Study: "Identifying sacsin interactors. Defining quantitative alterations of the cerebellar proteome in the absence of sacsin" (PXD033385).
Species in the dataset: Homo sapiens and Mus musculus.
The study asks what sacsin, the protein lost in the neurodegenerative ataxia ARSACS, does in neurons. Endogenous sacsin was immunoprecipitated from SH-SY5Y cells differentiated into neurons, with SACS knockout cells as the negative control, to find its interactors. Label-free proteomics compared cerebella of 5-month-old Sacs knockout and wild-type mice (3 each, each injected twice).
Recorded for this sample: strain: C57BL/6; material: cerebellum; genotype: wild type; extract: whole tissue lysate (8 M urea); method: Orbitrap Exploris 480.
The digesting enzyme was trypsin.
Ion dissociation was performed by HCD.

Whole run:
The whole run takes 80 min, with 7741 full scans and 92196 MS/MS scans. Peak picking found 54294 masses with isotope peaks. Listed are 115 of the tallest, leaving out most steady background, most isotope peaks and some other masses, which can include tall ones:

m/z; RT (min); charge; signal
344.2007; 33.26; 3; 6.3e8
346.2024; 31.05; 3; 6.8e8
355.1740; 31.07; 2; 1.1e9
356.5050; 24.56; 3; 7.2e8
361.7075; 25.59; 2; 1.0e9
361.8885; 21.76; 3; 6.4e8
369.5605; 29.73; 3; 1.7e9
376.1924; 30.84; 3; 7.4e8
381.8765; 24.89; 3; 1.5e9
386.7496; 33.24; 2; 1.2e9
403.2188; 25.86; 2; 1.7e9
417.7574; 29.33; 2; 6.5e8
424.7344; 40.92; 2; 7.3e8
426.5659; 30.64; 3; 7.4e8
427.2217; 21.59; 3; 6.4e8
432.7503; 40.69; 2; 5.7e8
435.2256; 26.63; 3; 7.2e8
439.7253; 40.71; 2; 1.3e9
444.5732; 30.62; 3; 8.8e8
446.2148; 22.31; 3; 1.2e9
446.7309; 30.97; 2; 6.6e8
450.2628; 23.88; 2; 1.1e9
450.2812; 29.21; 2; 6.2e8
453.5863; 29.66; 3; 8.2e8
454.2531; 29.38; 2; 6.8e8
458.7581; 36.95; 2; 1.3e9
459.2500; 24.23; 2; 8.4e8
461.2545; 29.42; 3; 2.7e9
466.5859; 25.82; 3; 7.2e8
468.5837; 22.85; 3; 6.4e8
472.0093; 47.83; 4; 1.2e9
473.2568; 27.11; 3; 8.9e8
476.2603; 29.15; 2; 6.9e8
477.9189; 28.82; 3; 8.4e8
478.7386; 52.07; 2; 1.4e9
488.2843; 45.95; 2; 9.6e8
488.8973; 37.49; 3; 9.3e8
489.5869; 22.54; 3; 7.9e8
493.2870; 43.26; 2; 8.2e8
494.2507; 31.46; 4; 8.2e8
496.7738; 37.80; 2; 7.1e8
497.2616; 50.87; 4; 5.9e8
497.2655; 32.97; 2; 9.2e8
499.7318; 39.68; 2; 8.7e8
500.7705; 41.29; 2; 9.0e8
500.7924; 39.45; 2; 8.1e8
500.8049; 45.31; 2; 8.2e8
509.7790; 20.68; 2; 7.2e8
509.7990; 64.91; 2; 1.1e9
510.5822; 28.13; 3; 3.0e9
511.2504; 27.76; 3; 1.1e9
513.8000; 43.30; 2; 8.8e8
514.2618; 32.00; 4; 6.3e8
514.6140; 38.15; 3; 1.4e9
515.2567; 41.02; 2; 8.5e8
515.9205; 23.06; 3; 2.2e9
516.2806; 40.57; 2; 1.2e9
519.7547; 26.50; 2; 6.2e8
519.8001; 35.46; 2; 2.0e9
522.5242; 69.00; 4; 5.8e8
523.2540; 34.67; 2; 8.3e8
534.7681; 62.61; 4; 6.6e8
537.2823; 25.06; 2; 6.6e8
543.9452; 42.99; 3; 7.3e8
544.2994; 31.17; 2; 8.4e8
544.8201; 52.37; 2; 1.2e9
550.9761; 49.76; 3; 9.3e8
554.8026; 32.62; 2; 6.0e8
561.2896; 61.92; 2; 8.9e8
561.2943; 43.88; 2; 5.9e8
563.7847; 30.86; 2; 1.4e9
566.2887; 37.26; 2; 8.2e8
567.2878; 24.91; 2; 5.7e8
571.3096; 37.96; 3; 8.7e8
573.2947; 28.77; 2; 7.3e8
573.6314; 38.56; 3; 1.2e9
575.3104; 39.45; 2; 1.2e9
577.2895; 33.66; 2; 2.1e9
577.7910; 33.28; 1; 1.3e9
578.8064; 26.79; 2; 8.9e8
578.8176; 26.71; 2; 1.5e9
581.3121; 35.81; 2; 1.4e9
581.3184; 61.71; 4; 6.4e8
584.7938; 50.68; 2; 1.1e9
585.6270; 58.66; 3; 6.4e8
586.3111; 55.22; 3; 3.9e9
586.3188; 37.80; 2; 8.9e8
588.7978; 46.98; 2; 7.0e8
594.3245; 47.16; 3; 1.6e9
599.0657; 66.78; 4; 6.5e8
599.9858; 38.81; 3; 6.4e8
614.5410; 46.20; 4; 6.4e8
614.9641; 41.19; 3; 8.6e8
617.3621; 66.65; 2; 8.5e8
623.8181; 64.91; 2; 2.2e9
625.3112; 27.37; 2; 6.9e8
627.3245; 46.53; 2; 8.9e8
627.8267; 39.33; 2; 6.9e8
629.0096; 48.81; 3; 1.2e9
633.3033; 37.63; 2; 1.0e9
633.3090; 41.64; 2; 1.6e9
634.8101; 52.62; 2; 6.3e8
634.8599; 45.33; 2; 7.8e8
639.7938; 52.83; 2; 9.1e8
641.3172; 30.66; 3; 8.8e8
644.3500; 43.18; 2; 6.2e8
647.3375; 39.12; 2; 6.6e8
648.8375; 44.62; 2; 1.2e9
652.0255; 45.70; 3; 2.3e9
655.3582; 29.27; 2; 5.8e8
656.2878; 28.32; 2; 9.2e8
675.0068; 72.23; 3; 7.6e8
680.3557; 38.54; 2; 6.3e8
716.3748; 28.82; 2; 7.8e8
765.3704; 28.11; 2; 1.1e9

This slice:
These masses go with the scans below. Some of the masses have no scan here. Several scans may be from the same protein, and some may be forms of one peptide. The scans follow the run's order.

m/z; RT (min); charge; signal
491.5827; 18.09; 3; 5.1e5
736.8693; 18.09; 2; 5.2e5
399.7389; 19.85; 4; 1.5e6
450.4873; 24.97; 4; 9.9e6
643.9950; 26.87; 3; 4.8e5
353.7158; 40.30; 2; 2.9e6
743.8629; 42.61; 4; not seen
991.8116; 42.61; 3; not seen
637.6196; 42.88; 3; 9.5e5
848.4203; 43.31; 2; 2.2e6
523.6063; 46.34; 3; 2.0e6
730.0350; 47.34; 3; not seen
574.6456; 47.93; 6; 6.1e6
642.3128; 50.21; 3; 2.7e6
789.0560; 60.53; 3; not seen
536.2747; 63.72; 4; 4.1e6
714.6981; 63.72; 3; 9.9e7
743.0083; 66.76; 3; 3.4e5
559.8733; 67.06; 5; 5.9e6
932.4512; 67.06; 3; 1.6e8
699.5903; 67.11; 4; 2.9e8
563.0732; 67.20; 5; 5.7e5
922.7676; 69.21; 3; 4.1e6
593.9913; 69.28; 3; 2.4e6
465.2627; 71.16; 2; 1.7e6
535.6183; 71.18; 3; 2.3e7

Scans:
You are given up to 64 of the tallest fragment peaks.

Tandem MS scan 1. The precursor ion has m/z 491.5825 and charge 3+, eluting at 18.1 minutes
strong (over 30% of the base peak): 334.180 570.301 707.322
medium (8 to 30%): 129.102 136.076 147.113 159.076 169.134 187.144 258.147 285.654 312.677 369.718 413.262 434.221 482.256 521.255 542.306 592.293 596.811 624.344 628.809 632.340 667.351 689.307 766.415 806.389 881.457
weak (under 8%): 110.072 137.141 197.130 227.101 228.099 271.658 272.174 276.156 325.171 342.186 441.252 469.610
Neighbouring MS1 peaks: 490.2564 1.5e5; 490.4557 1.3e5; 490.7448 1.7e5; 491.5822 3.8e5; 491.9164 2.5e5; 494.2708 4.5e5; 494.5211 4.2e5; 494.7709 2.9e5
Fragment assignments: y1 at 147.113 | y2 at 276.156 | y4 at 434.221 | y5 at 521.255 | y6 at 592.293 | y7 at 707.322 | y8 at 806.389 | b4 at 342.186 | b5 at 441.252 | b6 at 570.301 | b6^2+ at 285.654 | b7 at 667.351 | b7^2+ at 334.180 | b8 at 766.415 | b9 at 881.457 | y1-H2O at 129.102 | y2-H2O at 258.147 | y7-H2O at 689.307 | b7-H2O^2+ at 325.171 | a5 at 413.262 | a6 at 542.306 | internal-AS at 159.076 | internal-PV-CO at 169.134 | internal-PV at 197.130 | internal-EP at 227.101
Best match: GGARVEPVDASGTEK
Chance of being right: 99%

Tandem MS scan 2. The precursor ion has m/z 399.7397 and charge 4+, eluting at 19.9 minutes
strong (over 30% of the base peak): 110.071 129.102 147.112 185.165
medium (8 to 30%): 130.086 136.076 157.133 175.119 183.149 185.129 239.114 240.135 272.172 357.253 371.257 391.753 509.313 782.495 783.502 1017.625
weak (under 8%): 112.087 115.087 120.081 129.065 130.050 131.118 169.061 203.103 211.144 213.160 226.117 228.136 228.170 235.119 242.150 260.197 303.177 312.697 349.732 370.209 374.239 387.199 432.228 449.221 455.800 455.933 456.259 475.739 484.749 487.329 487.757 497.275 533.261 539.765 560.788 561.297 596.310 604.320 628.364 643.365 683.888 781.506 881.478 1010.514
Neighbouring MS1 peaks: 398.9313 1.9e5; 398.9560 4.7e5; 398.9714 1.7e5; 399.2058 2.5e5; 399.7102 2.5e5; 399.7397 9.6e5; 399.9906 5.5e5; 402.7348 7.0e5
Fragment assignments: y1 at 147.112 | y2 at 260.197 | y3 at 357.253 | y7 at 783.502 | y9 at 1017.625 | y9^2+ at 509.313 | y11^2+ at 628.364 | b2 at 213.160 | y1-H2O at 129.102 | y1-NH3 at 130.086 | y12-NH3^2+ at 683.888 | a2 at 185.165 | imm. H at 110.071
Best match: VIQTHPHANKLPLK
Chance of being right: 99%

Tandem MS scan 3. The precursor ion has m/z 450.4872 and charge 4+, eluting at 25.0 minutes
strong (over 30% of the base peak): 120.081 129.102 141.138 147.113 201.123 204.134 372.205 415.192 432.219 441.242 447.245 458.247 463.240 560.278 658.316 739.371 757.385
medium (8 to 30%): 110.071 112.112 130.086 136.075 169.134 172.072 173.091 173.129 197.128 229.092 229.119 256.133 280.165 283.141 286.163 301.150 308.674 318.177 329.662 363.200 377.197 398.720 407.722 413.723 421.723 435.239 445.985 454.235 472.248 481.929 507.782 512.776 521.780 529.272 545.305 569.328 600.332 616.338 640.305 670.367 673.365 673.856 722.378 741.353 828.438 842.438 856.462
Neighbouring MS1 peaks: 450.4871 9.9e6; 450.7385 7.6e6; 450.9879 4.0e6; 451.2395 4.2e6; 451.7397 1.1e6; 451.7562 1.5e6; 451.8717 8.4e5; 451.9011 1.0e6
Fragment assignments: y1 at 147.113 | y2 at 204.134 | y3 at 318.177 | y4 at 432.219 | y5 at 545.305 | y7 at 757.385 | b4 at 529.272 | b5 at 658.316 | b5^2+ at 329.662 | b7 at 842.438 | b7^2+ at 421.723 | b8^2+ at 472.248 | b9^2+ at 521.780 | y1-H2O at 129.102 | y1-NH3 at 130.086 | y3-NH3 at 301.150 | y4-NH3 at 415.192 | y7-H2O at 739.371 | b4-H2O^2+ at 256.133 | b5-H2O at 640.305 | b6-H2O^2+ at 377.197 | b8-H2O^2+ at 463.240 | b9-H2O^2+ at 512.776 | precursor-H2O^4+ at 445.985
Best match: ERKDEIATVET(-18.01)INNGK
Chance of being right: 65%
Could also be: ERKDEIATVE(-18.01)TINNGK, 25%
The doubt is over which residue is modified.

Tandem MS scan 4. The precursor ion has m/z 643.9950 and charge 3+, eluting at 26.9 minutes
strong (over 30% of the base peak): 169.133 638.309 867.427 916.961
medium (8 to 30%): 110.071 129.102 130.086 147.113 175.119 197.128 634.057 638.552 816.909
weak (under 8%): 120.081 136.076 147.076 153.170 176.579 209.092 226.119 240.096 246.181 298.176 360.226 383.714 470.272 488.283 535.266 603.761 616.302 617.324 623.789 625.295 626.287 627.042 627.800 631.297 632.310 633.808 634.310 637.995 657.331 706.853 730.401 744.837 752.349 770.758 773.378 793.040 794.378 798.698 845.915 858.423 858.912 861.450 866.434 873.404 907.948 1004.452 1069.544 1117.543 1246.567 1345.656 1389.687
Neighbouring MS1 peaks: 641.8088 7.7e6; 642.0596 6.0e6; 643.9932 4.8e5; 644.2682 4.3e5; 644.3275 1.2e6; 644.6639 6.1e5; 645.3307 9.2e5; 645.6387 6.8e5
Fragment assignments: y1 at 147.113 | y2 at 246.181 | y3 at 360.226 | y4 at 488.283 | y5 at 617.324 | y6 at 730.401 | y7 at 861.450 | y13^2+ at 773.378 | y14^2+ at 816.909 | y15^2+ at 867.427 | y16^2+ at 916.961 | b2 at 197.128 | b3 at 298.176 | b7^2+ at 383.714 | b10^2+ at 535.266 | b12^2+ at 657.331 | y1-H2O at 129.102 | y1-NH3 at 130.086 | y4-H2O at 470.272 | y15-H2O^2+ at 858.423 | y15-NH3^2+ at 858.912 | y16-H2O^2+ at 907.948 | a2 at 169.133 | precursor-H2O^3+ at 637.995 | internal-PQ at 226.119
Best match: PVTSRPQSSEMLEQNVK
Chance of being right: 99%

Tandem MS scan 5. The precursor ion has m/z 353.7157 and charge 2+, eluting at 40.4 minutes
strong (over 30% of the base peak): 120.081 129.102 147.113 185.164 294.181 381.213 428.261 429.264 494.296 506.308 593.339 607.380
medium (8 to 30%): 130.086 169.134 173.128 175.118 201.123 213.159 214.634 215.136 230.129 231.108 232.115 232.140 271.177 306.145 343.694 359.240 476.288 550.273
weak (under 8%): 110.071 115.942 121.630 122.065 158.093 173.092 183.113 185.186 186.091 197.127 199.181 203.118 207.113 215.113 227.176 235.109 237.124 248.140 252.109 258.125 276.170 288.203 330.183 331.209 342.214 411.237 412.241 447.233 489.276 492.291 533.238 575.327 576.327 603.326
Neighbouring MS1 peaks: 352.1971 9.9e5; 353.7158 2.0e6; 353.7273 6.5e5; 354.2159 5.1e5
Fragment assignments: no ion series assigned
Best match: unknown

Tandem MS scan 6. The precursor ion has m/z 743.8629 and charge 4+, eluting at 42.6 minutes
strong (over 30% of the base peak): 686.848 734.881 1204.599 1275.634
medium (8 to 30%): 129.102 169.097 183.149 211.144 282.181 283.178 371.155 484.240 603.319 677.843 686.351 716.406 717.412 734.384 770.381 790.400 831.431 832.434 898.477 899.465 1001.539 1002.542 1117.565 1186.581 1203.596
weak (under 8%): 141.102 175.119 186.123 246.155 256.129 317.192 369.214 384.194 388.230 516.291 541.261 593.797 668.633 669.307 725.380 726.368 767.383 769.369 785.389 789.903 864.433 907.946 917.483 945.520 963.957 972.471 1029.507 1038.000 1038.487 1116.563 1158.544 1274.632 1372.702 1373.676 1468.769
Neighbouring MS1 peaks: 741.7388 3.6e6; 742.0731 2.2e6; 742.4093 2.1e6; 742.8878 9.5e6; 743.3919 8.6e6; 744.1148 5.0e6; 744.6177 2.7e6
Fragment assignments: y7 at 917.483 | y10 at 1186.581 | y10^2+ at 593.797 | y12^2+ at 686.351 | y13 at 1468.769 | y13^2+ at 734.881 | y15^2+ at 864.433 | y16^2+ at 907.946 | y17^2+ at 972.471 | y18^2+ at 1038.000 | b2 at 186.123 | b7 at 785.389 | b8 at 898.477 | b9 at 1029.507 | b10 at 1158.544 | y1-H2O at 129.102 | y7-H2O at 899.465 | y12-NH3^2+ at 677.843 | y13-NH3^2+ at 726.368 | y14-H2O^2+ at 789.903 | y14-NH3^2+ at 790.400 | y17-NH3^2+ at 963.957 | b2-NH3 at 169.097 | b7-H2O at 767.383 | b7-H2O^2+ at 384.194 | internal-PGK at 283.178
Best match: KGQQQQSLMESMQPGKPGDWELEGRK
Chance of being right: 90%

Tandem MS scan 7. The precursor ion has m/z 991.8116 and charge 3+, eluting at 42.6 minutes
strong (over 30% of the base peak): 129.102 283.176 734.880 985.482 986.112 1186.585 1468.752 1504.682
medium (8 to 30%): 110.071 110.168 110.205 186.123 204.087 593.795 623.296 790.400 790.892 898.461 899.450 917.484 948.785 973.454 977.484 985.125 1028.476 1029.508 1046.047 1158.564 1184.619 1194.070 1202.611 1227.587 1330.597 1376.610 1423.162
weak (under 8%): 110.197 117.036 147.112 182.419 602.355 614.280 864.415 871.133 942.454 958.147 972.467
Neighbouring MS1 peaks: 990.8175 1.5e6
Fragment assignments: y1 at 147.112 | y5 at 602.355 | y7 at 917.484 | y10 at 1186.585 | y10^2+ at 593.795 | y13 at 1468.752 | y13^2+ at 734.880 | y15^2+ at 864.415 | y17^2+ at 972.467 | y25^3+ at 948.785 | b2 at 186.123 | b8 at 898.461 | b9 at 1029.508 | b10 at 1158.564 | b11^2+ at 623.296 | b12 at 1376.610 | b13 at 1504.682 | b17^2+ at 942.454 | b19^2+ at 1028.476 | y1-H2O at 129.102 | y14-NH3^2+ at 790.400 | b11-H2O at 1227.587 | precursor-H2O^3+ at 985.482 | internal-PGK at 283.176
Best match: KGQQQQSLMESMQPGKPGDWELEGRK picked at isotope +1
Chance of being right: 85%

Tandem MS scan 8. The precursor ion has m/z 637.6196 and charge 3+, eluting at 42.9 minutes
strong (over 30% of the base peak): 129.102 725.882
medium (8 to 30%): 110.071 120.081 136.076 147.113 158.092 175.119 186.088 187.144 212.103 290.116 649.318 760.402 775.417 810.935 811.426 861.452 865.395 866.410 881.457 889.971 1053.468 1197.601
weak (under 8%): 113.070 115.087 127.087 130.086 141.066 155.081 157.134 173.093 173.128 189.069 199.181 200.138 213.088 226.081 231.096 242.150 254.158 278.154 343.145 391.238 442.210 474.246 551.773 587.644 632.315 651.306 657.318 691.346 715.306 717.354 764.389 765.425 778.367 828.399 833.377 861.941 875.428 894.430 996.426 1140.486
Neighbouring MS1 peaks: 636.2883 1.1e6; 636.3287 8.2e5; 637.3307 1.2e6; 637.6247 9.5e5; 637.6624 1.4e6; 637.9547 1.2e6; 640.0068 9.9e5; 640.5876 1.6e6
Fragment assignments: y1 at 147.113 | y2 at 278.154 | y3 at 391.238 | y5 at 649.318 | y6 at 778.367 | y7 at 865.395 | y8 at 996.426 | y9 at 1053.468 | y10 at 1140.486 | b2 at 186.088 | b6 at 657.318 | y1-H2O at 129.102 | y1-NH3 at 130.086 | a2 at 158.092
Best match: NATELQNSGMSEEELMK
Chance of being right: 99%

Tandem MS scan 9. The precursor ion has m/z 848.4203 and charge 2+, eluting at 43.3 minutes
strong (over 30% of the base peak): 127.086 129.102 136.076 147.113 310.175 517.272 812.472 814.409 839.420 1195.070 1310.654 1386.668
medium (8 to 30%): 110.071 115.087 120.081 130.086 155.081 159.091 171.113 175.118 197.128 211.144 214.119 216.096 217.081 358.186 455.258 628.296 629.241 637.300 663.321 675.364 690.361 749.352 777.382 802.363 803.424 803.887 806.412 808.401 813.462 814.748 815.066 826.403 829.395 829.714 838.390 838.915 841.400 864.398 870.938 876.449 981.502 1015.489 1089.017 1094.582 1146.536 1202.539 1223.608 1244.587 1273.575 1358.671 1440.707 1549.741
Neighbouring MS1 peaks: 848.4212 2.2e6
Fragment assignments: y1 at 147.113 | y2 at 310.175 | y8 at 981.502 | y9 at 1094.582 | y10 at 1223.608 | y11 at 1310.654 | y13^2+ at 777.382 | b8 at 802.363 | b11 at 1202.539 | b12 at 1273.575 | b12^2+ at 637.300 | b13 at 1386.668 | b14 at 1549.741 | y1-H2O at 129.102 | y1-NH3 at 130.086 | y7-H2O at 876.449 | y14-H2O^2+ at 803.887 | b12-H2O^2+ at 628.296 | a2 at 115.087 | a13 at 1358.671 | precursor-H2O^2+ at 839.420 | imm. Y at 136.076 | imm. W at 159.091
Best match: AAGWSELSERDAIYK
Chance of being right: 99%

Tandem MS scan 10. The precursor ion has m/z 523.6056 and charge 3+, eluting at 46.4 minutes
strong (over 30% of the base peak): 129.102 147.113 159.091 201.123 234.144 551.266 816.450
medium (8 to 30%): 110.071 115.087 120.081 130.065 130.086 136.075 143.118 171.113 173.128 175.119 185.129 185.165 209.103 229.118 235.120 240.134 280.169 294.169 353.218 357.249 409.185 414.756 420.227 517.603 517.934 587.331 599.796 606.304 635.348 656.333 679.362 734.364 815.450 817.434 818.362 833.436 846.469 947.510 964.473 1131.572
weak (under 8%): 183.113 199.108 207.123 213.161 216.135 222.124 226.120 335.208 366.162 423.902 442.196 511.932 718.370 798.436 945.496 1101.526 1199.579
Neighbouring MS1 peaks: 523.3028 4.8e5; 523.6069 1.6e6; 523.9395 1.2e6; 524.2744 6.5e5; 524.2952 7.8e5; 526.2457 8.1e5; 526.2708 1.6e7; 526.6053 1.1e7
Fragment assignments: y1 at 147.113 | y2 at 234.144 | y3 at 420.227 | y4 at 606.304 | y5 at 734.364 | y6 at 833.436 | y7 at 964.473 | y8 at 1101.526 | y8^2+ at 551.266 | y9^2+ at 599.796 | y10^2+ at 656.333 | y1-H2O at 129.102 | y1-NH3 at 130.086 | y2-H2O at 216.135 | b2-H2O at 240.134 | b3-H2O at 353.218 | b5-H2O at 587.331 | b5-H2O^2+ at 294.169 | b6-H2O at 718.370 | b7-H2O at 817.434 | b8-H2O at 945.496 | b9-H2O at 1131.572 | precursor-H2O^3+ at 517.603 | precursor-NH3^3+ at 517.934 | internal-PH-CO at 207.123 | internal-PH at 235.120 | internal-PHM at 366.162 | imm. H at 110.071 | imm. W at 159.091
Best match: EKLPHMVQWWSK
Chance of being right: 99%

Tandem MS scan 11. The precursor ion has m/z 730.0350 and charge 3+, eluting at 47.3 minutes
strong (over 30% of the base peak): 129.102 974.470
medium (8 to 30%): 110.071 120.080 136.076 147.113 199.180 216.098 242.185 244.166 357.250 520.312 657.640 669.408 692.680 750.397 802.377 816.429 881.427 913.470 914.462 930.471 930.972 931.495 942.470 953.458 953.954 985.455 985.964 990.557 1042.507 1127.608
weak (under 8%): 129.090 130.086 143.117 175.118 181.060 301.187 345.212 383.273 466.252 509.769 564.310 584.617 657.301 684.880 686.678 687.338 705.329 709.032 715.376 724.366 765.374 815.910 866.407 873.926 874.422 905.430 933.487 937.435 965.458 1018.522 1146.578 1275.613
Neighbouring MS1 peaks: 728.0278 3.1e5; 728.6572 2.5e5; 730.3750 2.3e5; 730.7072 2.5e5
Fragment assignments: y1 at 147.113 | y3 at 357.250 | y4 at 520.312 | y6 at 750.397 | y7 at 913.470 | y8 at 1042.507 | b3 at 383.273 | b6 at 669.408 | b8 at 931.495 | b8^2+ at 466.252 | b9 at 1018.522 | b9^2+ at 509.769 | b10 at 1146.578 | b11 at 1275.613 | y1-H2O at 129.102 | y1-NH3 at 130.086 | y2-H2O at 242.185 | b8-NH3 at 914.462 | a2 at 199.180 | precursor-NH3^3+ at 724.366 | imm. F at 120.080 | imm. Y at 136.076
Best match: LLRTGQFDSQEYTEYPLK
Chance of being right: 99%

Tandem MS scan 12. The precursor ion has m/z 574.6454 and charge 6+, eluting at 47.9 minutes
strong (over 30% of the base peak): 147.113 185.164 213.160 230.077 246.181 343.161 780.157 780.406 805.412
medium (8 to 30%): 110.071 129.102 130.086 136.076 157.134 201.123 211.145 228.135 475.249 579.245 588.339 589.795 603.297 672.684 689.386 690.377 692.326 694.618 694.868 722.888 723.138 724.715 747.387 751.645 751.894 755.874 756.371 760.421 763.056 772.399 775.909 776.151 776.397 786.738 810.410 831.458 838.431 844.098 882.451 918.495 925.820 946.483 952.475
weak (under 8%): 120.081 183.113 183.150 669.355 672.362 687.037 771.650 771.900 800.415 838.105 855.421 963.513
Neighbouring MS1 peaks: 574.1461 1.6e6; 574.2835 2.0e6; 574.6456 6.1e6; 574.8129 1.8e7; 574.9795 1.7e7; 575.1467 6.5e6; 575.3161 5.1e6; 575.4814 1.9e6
Fragment assignments: y1 at 147.113 | y2 at 246.181 | y4 at 475.249 | y5 at 588.339 | y6 at 689.386 | y7 at 760.421 | y8 at 831.458 | y9 at 946.483 | y24^3+ at 925.820 | y25^3+ at 963.513 | b2 at 213.160 | y1-H2O at 129.102 | y1-NH3 at 130.086 | y6-NH3 at 672.362 | a2 at 185.164 | internal-IND at 343.161 | imm. H at 110.071 | imm. Y at 136.076
Best match: LVINDLTYHVRPPKRDLLSHEDAATLNDVK
Chance of being right: 85%

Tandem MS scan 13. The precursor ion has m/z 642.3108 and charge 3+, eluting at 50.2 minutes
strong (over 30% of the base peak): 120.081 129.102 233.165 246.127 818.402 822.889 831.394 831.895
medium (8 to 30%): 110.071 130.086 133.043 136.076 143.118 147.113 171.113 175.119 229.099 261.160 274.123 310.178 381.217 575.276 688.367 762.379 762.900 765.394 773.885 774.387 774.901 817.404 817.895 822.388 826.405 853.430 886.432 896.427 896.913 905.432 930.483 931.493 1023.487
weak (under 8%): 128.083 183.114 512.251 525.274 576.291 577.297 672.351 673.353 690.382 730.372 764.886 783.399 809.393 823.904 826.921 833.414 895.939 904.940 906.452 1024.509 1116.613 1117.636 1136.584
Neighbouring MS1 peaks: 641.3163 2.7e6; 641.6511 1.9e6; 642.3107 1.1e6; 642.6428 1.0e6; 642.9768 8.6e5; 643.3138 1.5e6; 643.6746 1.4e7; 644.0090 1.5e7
Fragment assignments: y1 at 147.113 | y2 at 310.178 | y4 at 525.274 | y7 at 886.432 | y8 at 1023.487 | y8^2+ at 512.251 | y9 at 1136.584 | y13^2+ at 762.379 | y14^2+ at 826.405 | b2 at 274.123 | y1-H2O at 129.102 | y1-NH3 at 130.086 | y14-H2O^2+ at 817.404 | y14-NH3^2+ at 817.895 | a1 at 133.043 | a2 at 246.127 | imm. H at 110.071 | imm. F at 120.081 | imm. Y at 136.076 | y14-NH3^2+ isotope at 818.402
Best match: C(+57.02)LQSTQAIHDVFSQYK
Chance of being right: 99%

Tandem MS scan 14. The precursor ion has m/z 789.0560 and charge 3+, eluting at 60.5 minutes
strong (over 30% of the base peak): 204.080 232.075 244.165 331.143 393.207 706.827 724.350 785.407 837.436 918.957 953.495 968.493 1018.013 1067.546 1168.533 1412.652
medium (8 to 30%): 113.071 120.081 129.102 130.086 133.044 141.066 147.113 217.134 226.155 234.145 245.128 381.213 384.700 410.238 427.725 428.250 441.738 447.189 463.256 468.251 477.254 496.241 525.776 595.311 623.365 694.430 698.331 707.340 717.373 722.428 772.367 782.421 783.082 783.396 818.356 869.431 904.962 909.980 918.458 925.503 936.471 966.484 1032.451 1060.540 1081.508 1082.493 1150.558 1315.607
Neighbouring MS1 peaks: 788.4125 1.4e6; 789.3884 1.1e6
Fragment assignments: y1 at 147.113 | y2 at 234.145 | y3 at 381.213 | y4 at 496.241 | y5 at 595.311 | y6 at 724.350 | y7 at 837.436 | y8 at 966.484 | y9 at 1081.508 | y10 at 1168.533 | y11 at 1315.607 | y12 at 1412.652 | y12^2+ at 706.827 | y18^2+ at 1018.013 | y19^2+ at 1067.546 | b2 at 232.075 | b3 at 331.143 | b7 at 785.407 | b7^2+ at 393.207 | b8^2+ at 441.738 | b9 at 953.495 | b9^2+ at 477.254 | b10^2+ at 525.776 | y1-H2O at 129.102 | y1-NH3 at 130.086 | y12-NH3^2+ at 698.331 | b7-NH3^2+ at 384.700 | b9-NH3 at 936.471 | b9-H2O^2+ at 468.251 | a1 at 133.044 | a2 at 204.080 | a9 at 925.503 | internal-PF-CO at 217.134 | internal-PF at 245.128 | internal-PFSD at 447.189 | imm. F at 120.081
Best match: C(+57.02)AVGLRQPAPFSDEIEVDFSK
Chance of being right: 99%

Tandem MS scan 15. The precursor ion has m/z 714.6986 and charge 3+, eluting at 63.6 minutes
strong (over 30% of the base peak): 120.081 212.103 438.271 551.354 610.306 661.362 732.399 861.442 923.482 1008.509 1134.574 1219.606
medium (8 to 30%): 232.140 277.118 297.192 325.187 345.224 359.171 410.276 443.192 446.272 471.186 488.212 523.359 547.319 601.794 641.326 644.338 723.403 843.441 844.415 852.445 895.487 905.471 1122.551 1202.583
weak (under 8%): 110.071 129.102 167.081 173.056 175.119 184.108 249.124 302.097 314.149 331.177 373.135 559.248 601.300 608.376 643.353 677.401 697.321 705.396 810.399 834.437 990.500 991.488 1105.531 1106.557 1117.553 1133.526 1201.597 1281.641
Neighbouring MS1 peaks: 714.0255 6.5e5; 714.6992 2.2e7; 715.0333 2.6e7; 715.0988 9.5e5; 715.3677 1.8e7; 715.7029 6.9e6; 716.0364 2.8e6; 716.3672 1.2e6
Fragment assignments: y1 at 175.119 | y2 at 232.140 | y3 at 345.224 | y4 at 446.272 | y5 at 547.319 | y6 at 661.362 | y7 at 732.399 | y8 at 861.442 | y9 at 1008.509 | y10 at 1122.551 | y11 at 1219.606 | y11^2+ at 610.306 | b3 at 212.103 | b4 at 325.187 | b5 at 438.271 | b6 at 551.354 | b7 at 608.376 | b8 at 723.403 | b9 at 852.445 | b10 at 923.482 | b12 at 1134.574 | b13 at 1281.641 | y6-H2O at 643.353 | y6-NH3 at 644.338 | y8-NH3 at 844.415 | y9-H2O at 990.500 | y9-NH3 at 991.488 | y10-NH3 at 1105.531 | y11-H2O at 1201.597 | y11-NH3 at 1202.583 | y11-H2O^2+ at 601.300 | y11-NH3^2+ at 601.794 | b8-H2O at 705.396 | b9-H2O at 834.437 | b10-H2O at 905.471 | b12-NH3 at 1117.553 | a3 at 184.108 | a4 at 297.192 | a5 at 410.276 | a6 at 523.359 | a10 at 895.487 | internal-GD at 173.056 | internal-FE-CO at 249.124 | internal-FE at 277.118 | internal-GDE at 302.097 | internal-PNF at 359.171 | internal-GDEA at 373.135 | internal-PNFE at 488.212 | internal-PNFEA at 559.248 | imm. F at 120.081
Best match: PGGLLLGDEAPNFEANTTIGR
Chance of being right: 99%

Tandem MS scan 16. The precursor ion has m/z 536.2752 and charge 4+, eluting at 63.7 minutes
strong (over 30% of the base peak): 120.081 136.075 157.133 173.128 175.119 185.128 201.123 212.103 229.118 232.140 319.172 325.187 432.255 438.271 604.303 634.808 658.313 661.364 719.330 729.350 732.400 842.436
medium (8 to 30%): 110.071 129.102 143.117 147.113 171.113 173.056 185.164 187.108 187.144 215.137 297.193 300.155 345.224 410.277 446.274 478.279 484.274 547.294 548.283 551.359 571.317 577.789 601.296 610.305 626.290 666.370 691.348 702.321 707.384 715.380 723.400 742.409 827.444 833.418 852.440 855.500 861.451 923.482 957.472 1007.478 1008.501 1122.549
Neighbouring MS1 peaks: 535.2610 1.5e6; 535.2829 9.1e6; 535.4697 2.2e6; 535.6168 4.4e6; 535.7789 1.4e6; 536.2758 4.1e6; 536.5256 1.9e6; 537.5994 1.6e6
The same neutral mass as scan 15, in a different charge state and at about the same time. Recurring here: scan 15's y3, y4, y6, y7, y8, y9, y10 and y11^2+.
Fragment assignments: y1 at 175.119 | y2 at 232.140 | y3 at 345.224 | y4 at 446.274 | y6 at 661.364 | y7 at 732.400 | y8 at 861.451 | y9 at 1008.501 | y10 at 1122.549 | y11^2+ at 610.305 | b3 at 212.103 | b4 at 325.187 | b5 at 438.271 | b6 at 551.359 | b8 at 723.400 | b9 at 852.440 | b10 at 923.482 | y7-NH3 at 715.380 | y11-H2O^2+ at 601.296 | y18-NH3^2+ at 957.472 | a4 at 297.193 | a5 at 410.277 | imm. F at 120.081
Best match: PGGLLLGDEAPNFEANTTIGR
Chance of being right: 99%
Probable co-eluting peptide: LAVEALSSLDGDLSGR (3+, m/z 534.95): b2 at 185.128 | y3 at 319.172 | y4 at 432.255 | b5 at 484.274 | y6 at 604.303 | y7 at 719.330

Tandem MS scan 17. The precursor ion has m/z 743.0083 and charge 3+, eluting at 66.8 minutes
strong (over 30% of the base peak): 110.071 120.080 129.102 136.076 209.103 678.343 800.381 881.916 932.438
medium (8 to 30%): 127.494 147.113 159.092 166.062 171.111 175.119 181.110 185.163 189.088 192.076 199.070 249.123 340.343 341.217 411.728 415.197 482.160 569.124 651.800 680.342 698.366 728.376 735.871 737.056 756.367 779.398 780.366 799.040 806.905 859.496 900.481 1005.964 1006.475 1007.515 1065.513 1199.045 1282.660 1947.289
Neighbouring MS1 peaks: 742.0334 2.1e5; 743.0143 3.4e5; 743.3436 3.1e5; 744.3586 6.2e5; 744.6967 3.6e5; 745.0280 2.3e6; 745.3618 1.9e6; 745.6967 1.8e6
Fragment assignments: y1 at 175.119 | y6 at 680.342 | y7 at 779.398 | y11^2+ at 678.343 | y12^2+ at 735.871 | y13^2+ at 800.381 | y14^2+ at 881.916 | y15^2+ at 932.438 | y16^2+ at 1005.964 | b2-H2O at 199.070 | a2 at 189.088 | internal-AV at 171.111 | internal-FT at 249.123 | imm. F at 120.080 | imm. Y at 136.076 | imm. W at 159.092
Best match: ESFTYEDYRWAVSSVMTR
Chance of being right: 99%

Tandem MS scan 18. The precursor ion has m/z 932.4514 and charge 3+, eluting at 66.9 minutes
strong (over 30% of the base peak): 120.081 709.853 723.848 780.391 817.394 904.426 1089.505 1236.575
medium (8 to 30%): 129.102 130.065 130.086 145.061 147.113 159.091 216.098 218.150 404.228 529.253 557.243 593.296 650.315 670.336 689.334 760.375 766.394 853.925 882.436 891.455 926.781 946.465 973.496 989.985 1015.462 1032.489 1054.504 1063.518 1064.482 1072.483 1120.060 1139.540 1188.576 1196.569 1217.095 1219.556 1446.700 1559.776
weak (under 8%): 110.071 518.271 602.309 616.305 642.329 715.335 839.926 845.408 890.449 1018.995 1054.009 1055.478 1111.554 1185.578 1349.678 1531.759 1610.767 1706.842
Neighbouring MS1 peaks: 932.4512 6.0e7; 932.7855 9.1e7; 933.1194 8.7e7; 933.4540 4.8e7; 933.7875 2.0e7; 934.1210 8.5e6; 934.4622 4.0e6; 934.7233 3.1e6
Fragment assignments: y1 at 147.113 | y2 at 218.150 | y3 at 404.228 | y4 at 518.271 | y6 at 689.334 | y7 at 760.375 | y9 at 904.426 | y10 at 1032.489 | y11 at 1089.505 | y12 at 1236.575 | y15 at 1610.767 | y19^2+ at 1063.518 | y20^2+ at 1120.060 | y21^2+ at 1188.576 | y22^2+ at 1217.095 | b2 at 145.061 | b3 at 216.098 | b6 at 557.243 | b7 at 670.336 | b8 at 817.394 | b9 at 973.496 | b11 at 1185.578 | b11^2+ at 593.296 | b12^2+ at 650.315 | b13 at 1446.700 | b13^2+ at 723.848 | b14 at 1559.776 | b14^2+ at 780.391 | b15 at 1706.842 | b15^2+ at 853.925 | b16^2+ at 882.436 | b17^2+ at 946.465 | b18^2+ at 989.985 | b20^2+ at 1054.009 | b22^2+ at 1139.540 | b23^2+ at 1196.569 | y1-H2O at 129.102 | y1-NH3 at 130.086 | y10-NH3 at 1015.462 | y11-NH3 at 1072.483 | y12-NH3 at 1219.556 | y19-H2O^2+ at 1054.504 | y20-NH3^2+ at 1111.554 | b13-NH3^2+ at 715.335 | b15-NH3^2+ at 845.408 | a6 at 529.253 | precursor-NH3^3+ at 926.781 | imm. H at 110.071 | imm. F at 120.081 | imm. W at 159.091
Best match: SGAFGHLFRPDNFIFGQSGAGNNWAK
Chance of being right: 99%

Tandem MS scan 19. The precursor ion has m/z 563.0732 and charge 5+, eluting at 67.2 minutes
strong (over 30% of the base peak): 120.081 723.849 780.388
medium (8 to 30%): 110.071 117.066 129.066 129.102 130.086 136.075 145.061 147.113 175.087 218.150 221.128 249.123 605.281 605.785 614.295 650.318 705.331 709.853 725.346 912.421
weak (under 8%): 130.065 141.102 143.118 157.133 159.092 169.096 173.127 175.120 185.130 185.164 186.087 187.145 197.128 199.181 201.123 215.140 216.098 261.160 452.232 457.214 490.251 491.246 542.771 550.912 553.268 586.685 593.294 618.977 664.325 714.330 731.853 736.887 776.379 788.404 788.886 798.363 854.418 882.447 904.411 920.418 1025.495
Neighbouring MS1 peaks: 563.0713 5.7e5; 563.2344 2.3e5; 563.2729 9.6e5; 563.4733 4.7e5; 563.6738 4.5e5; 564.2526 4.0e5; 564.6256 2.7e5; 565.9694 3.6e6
Fragment assignments: y1 at 147.113 | y2 at 218.150 | y6 at 705.331 | y9 at 920.418 | b2 at 145.061 | b3 at 216.098 | b11^2+ at 593.294 | b12^2+ at 650.318 | b13^2+ at 723.849 | b14^2+ at 780.388 | b16^2+ at 882.447 | y1-H2O at 129.102 | y1-NH3 at 130.086 | y2-NH3 at 201.123 | a2 at 117.066 | internal-GA at 129.066 | internal-GQ at 186.087 | internal-LF at 261.160 | imm. H at 110.071 | imm. F at 120.081 | imm. W at 159.092
Best match: SGAFGHLFRPDNFIFGQSGAGNNW(+15.99)AK
Chance of being right: 35%

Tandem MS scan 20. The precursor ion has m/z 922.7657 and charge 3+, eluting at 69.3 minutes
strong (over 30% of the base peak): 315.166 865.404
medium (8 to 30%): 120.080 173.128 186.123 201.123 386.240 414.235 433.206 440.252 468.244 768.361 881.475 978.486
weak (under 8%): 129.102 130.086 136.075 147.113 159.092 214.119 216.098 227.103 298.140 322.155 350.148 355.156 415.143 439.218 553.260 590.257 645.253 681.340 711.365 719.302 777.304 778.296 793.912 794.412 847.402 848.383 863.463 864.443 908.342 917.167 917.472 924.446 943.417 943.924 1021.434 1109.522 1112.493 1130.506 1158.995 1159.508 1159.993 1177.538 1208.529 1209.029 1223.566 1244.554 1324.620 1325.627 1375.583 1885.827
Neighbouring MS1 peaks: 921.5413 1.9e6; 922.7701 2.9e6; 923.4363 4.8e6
Fragment assignments: y1 at 147.113 | y3 at 439.218 | y4 at 553.260 | y7 at 865.404 | y7^2+ at 433.206 | y8 at 978.486 | y9 at 1109.522 | y10 at 1223.566 | y11 at 1324.620 | y16 at 1885.827 | y16^2+ at 943.417 | b2 at 201.123 | b3 at 315.166 | b4 at 414.235 | b7 at 711.365 | b9 at 881.475 | y1-H2O at 129.102 | y1-NH3 at 130.086 | y7-H2O at 847.402 | y7-NH3 at 848.383 | b3-NH3 at 298.140 | b9-H2O at 863.463 | b9-NH3 at 864.443 | a2 at 173.128 | a4 at 386.240 | internal-NV-CO at 186.123 | internal-NV at 214.119 | internal-TN at 216.098 | internal-PE at 227.103 | internal-PSDD at 415.143 | internal-PEAGL at 468.244 | internal-PSQNY at 590.257 | internal-PSQNYE at 719.302 | imm. F at 120.080 | imm. Y at 136.075 | y16^2+ isotope at 943.924 | y11 isotope at 1325.627
Best match: SINVPEAGLPSDDFTNMLPSQNYEK
Chance of being right: 99%

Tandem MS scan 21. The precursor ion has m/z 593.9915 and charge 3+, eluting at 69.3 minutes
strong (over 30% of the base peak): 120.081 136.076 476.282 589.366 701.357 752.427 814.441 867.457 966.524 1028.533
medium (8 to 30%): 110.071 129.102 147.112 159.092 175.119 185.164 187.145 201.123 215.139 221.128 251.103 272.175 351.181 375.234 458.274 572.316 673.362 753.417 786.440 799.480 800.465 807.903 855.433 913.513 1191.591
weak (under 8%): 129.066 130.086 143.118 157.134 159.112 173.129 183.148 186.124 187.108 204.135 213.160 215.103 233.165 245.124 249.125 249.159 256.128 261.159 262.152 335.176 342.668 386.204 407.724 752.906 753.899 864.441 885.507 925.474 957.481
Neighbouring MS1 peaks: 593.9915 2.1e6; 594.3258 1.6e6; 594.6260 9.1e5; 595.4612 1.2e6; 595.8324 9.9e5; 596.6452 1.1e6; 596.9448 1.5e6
Fragment assignments: y1 at 175.119 | y2 at 262.152 | y3 at 375.234 | y4 at 476.282 | y5 at 589.366 | y6 at 752.427 | y7 at 867.457 | y8 at 966.524 | b4 at 458.274 | b5 at 572.316 | b6 at 701.357 | b6^2+ at 351.181 | b7 at 814.441 | b7^2+ at 407.724 | b8 at 913.513 | b9 at 1028.533 | b10 at 1191.591 | y2-NH3 at 245.124 | b4-NH3^2+ at 221.128 | b6-NH3^2+ at 342.668 | a6 at 673.362 | a7 at 786.440 | internal-IS-CO at 173.129 | internal-LV-CO at 185.164 | internal-VD-CO at 187.108 | internal-TL-CO at 187.145 | internal-IS at 201.123 | internal-LV at 213.160 | internal-VD at 215.103 | internal-TL at 215.139 | imm. Y at 136.076
Best match: RSTLNELVDYITISR
Chance of being right: 99%

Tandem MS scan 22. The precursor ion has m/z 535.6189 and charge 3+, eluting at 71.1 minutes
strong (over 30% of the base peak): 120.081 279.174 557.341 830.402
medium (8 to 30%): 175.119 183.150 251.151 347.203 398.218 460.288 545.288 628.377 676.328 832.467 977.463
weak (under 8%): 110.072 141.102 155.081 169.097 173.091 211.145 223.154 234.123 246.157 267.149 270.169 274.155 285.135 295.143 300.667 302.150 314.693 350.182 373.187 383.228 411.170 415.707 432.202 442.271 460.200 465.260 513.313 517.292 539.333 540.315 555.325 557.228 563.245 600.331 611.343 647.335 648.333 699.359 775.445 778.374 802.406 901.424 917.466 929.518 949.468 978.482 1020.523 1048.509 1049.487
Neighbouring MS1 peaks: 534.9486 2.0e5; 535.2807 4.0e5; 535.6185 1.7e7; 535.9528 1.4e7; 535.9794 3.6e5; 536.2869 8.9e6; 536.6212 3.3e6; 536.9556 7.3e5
Fragment assignments: y1 at 175.119 | y2 at 246.157 | y3 at 347.203 | y4 at 460.288 | y5 at 557.341 | y5^2+ at 279.174 | y6 at 628.377 | y6^2+ at 314.693 | y7 at 775.445 | y8 at 832.467 | y9 at 929.518 | y9^2+ at 465.260 | b2 at 251.151 | b3 at 398.218 | b4 at 545.288 | b5 at 676.328 | b7 at 830.402 | b7^2+ at 415.707 | b8 at 977.463 | b9 at 1048.509 | y5-H2O at 539.333 | y5-NH3 at 540.315 | y5-H2O^2+ at 270.169 | a2 at 223.154 | a4 at 517.292 | a5 at 648.333 | a7 at 802.406 | internal-AP-CO at 141.102 | internal-PG at 155.081 | internal-AP at 169.097 | internal-TA at 173.091 | internal-PL-CO at 183.150 | internal-PL at 211.145 | internal-FF-CO at 267.149 | internal-HF at 285.135 | internal-FF at 295.143 | internal-PGF at 302.150 | internal-PGFA at 373.187 | internal-APLT at 383.228 | internal-HFF at 432.202 | internal-HFFM at 563.245 | imm. H at 110.072 | imm. F at 120.081
Best match: LHFFMPGFAPLTAR
Chance of being right: 99%

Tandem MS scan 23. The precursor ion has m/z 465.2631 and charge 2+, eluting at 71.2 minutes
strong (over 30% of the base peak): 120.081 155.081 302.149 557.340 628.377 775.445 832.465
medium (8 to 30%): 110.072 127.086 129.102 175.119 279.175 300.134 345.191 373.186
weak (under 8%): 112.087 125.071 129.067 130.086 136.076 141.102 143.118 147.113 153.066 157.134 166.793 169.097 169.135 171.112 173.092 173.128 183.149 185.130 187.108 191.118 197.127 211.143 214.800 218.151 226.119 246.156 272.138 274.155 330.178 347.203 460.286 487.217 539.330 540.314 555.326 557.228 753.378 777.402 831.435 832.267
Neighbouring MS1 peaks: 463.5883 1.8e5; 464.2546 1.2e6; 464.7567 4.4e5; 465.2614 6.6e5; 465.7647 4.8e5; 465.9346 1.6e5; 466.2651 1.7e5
Against scan 22, this peptide measures about 675.32 Da lighter. The two peak together, so the shorter may have broken off the longer in the ion source. The peaks in common include that scan's y2, y3, y4, y5, y5^2+, y6, y7 and y8. Moved by the same mass: that scan's b7 to 155.081 (b2 here), b9 to 373.186 (b4 here).
Fragment assignments: y1 at 175.119 | y2 at 246.156 | y3 at 347.203 | y4 at 460.286 | y5 at 557.340 | y5^2+ at 279.175 | y6 at 628.377 | y7 at 775.445 | y8 at 832.465 | b2 at 155.081 | b3 at 302.149 | b4 at 373.186 | y3-NH3 at 330.178 | y5-H2O at 539.330 | y5-NH3 at 540.314 | a2 at 127.086 | a3 at 274.155 | a4 at 345.191 | internal-AP-CO at 141.102 | internal-AP at 169.097 | internal-TA at 173.092 | internal-PL-CO at 183.149 | internal-PL at 211.143 | imm. R-NH3 at 112.087 | imm. F at 120.081
Best match: PGFAPLTAR
Chance of being right: 99%

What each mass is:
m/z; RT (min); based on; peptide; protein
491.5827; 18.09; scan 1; GGARVEPVDASGTEK; Aldh9a1
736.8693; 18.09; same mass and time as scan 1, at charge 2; GGARVEPVDASGTEK; Aldh9a1
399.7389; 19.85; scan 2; VIQTHPHANKLPLK; Setd3
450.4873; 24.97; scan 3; ERKDEIATVET(-18.01)INNGK (site uncertain); Aldh9a1
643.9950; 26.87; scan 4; PVTSRPQSSEMLEQNVK; Ndufv3
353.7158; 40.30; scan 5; not assigned; -
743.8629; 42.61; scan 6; KGQQQQSLMESMQPGKPGDWELEGRK; Arhgef33
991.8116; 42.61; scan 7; KGQQQQSLMESMQPGKPGDWELEGRK picked at isotope +1; Arhgef33
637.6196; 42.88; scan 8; NATELQNSGMSEEELMK; Pex19
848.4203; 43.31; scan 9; AAGWSELSERDAIYK; Pcbd2
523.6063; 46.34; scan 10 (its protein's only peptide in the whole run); EKLPHMVQWWSK; Nt5c3b (rests on one peptide)
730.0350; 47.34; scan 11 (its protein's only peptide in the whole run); LLRTGQFDSQEYTEYPLK; Mdga2 (rests on one peptide)
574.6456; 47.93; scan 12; LVINDLTYHVRPPKRDLLSHEDAATLNDVK; Mcu
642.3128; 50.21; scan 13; C(+57.02)LQSTQAIHDVFSQYK; Setd3
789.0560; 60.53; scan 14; C(+57.02)AVGLRQPAPFSDEIEVDFSK; Pcyt1a
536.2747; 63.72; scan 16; PGGLLLGDEAPNFEANTTIGR; Prdx6
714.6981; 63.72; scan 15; PGGLLLGDEAPNFEANTTIGR; Prdx6
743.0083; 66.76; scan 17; ESFTYEDYRWAVSSVMTR; Setd3
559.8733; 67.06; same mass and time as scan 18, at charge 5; SGAFGHLFRPDNFIFGQSGAGNNWAK; Tubb3
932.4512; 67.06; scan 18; SGAFGHLFRPDNFIFGQSGAGNNWAK; Tubb3
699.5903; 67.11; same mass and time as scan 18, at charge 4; SGAFGHLFRPDNFIFGQSGAGNNWAK; Tubb3
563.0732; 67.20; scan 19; SGAFGHLFRPDNFIFGQSGAGNNW(+15.99)AK (only a guess); Tubb3, if the peptide is right
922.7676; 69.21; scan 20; SINVPEAGLPSDDFTNMLPSQNYEK; Arhgef33
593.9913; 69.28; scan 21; RSTLNELVDYITISR; Ppp2r5e
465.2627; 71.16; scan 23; PGFAPLTAR; Tubb3 (or a close relative)
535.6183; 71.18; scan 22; LHFFMPGFAPLTAR; Tubb3 (or a close relative)

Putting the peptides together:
- Scans 1 and 3: 2 peptides of 4-trimethylaminobutyraldehyde dehydrogenase (Aldh9a1, Q9JLJ2). These scans cover residues 16-30 and 86-101 of its 494 residues.
- Scans 2, 13 and 17: 3 peptides of Actin-histidine N-methyltransferase (Setd3, Q91WC0). These scans cover residues 196-211 and 223-254 of its 594 residues.
- Scans 6, 7 and 20: 2 peptides of Rho guanine nucleotide exchange factor 33 (Arhgef33, Q8BW86). These scans cover residues 152-176 and 528-553 of its 850 residues.
- Scans 18, 22 and 23: 3 peptides of Tubulin beta-3 chain (Tubb3, Q9ERD7). These scans cover residues 78-103 and 263-276 of its 450 residues. 2 of the peptides could also come from a close relative. Scan 19 may belong here too.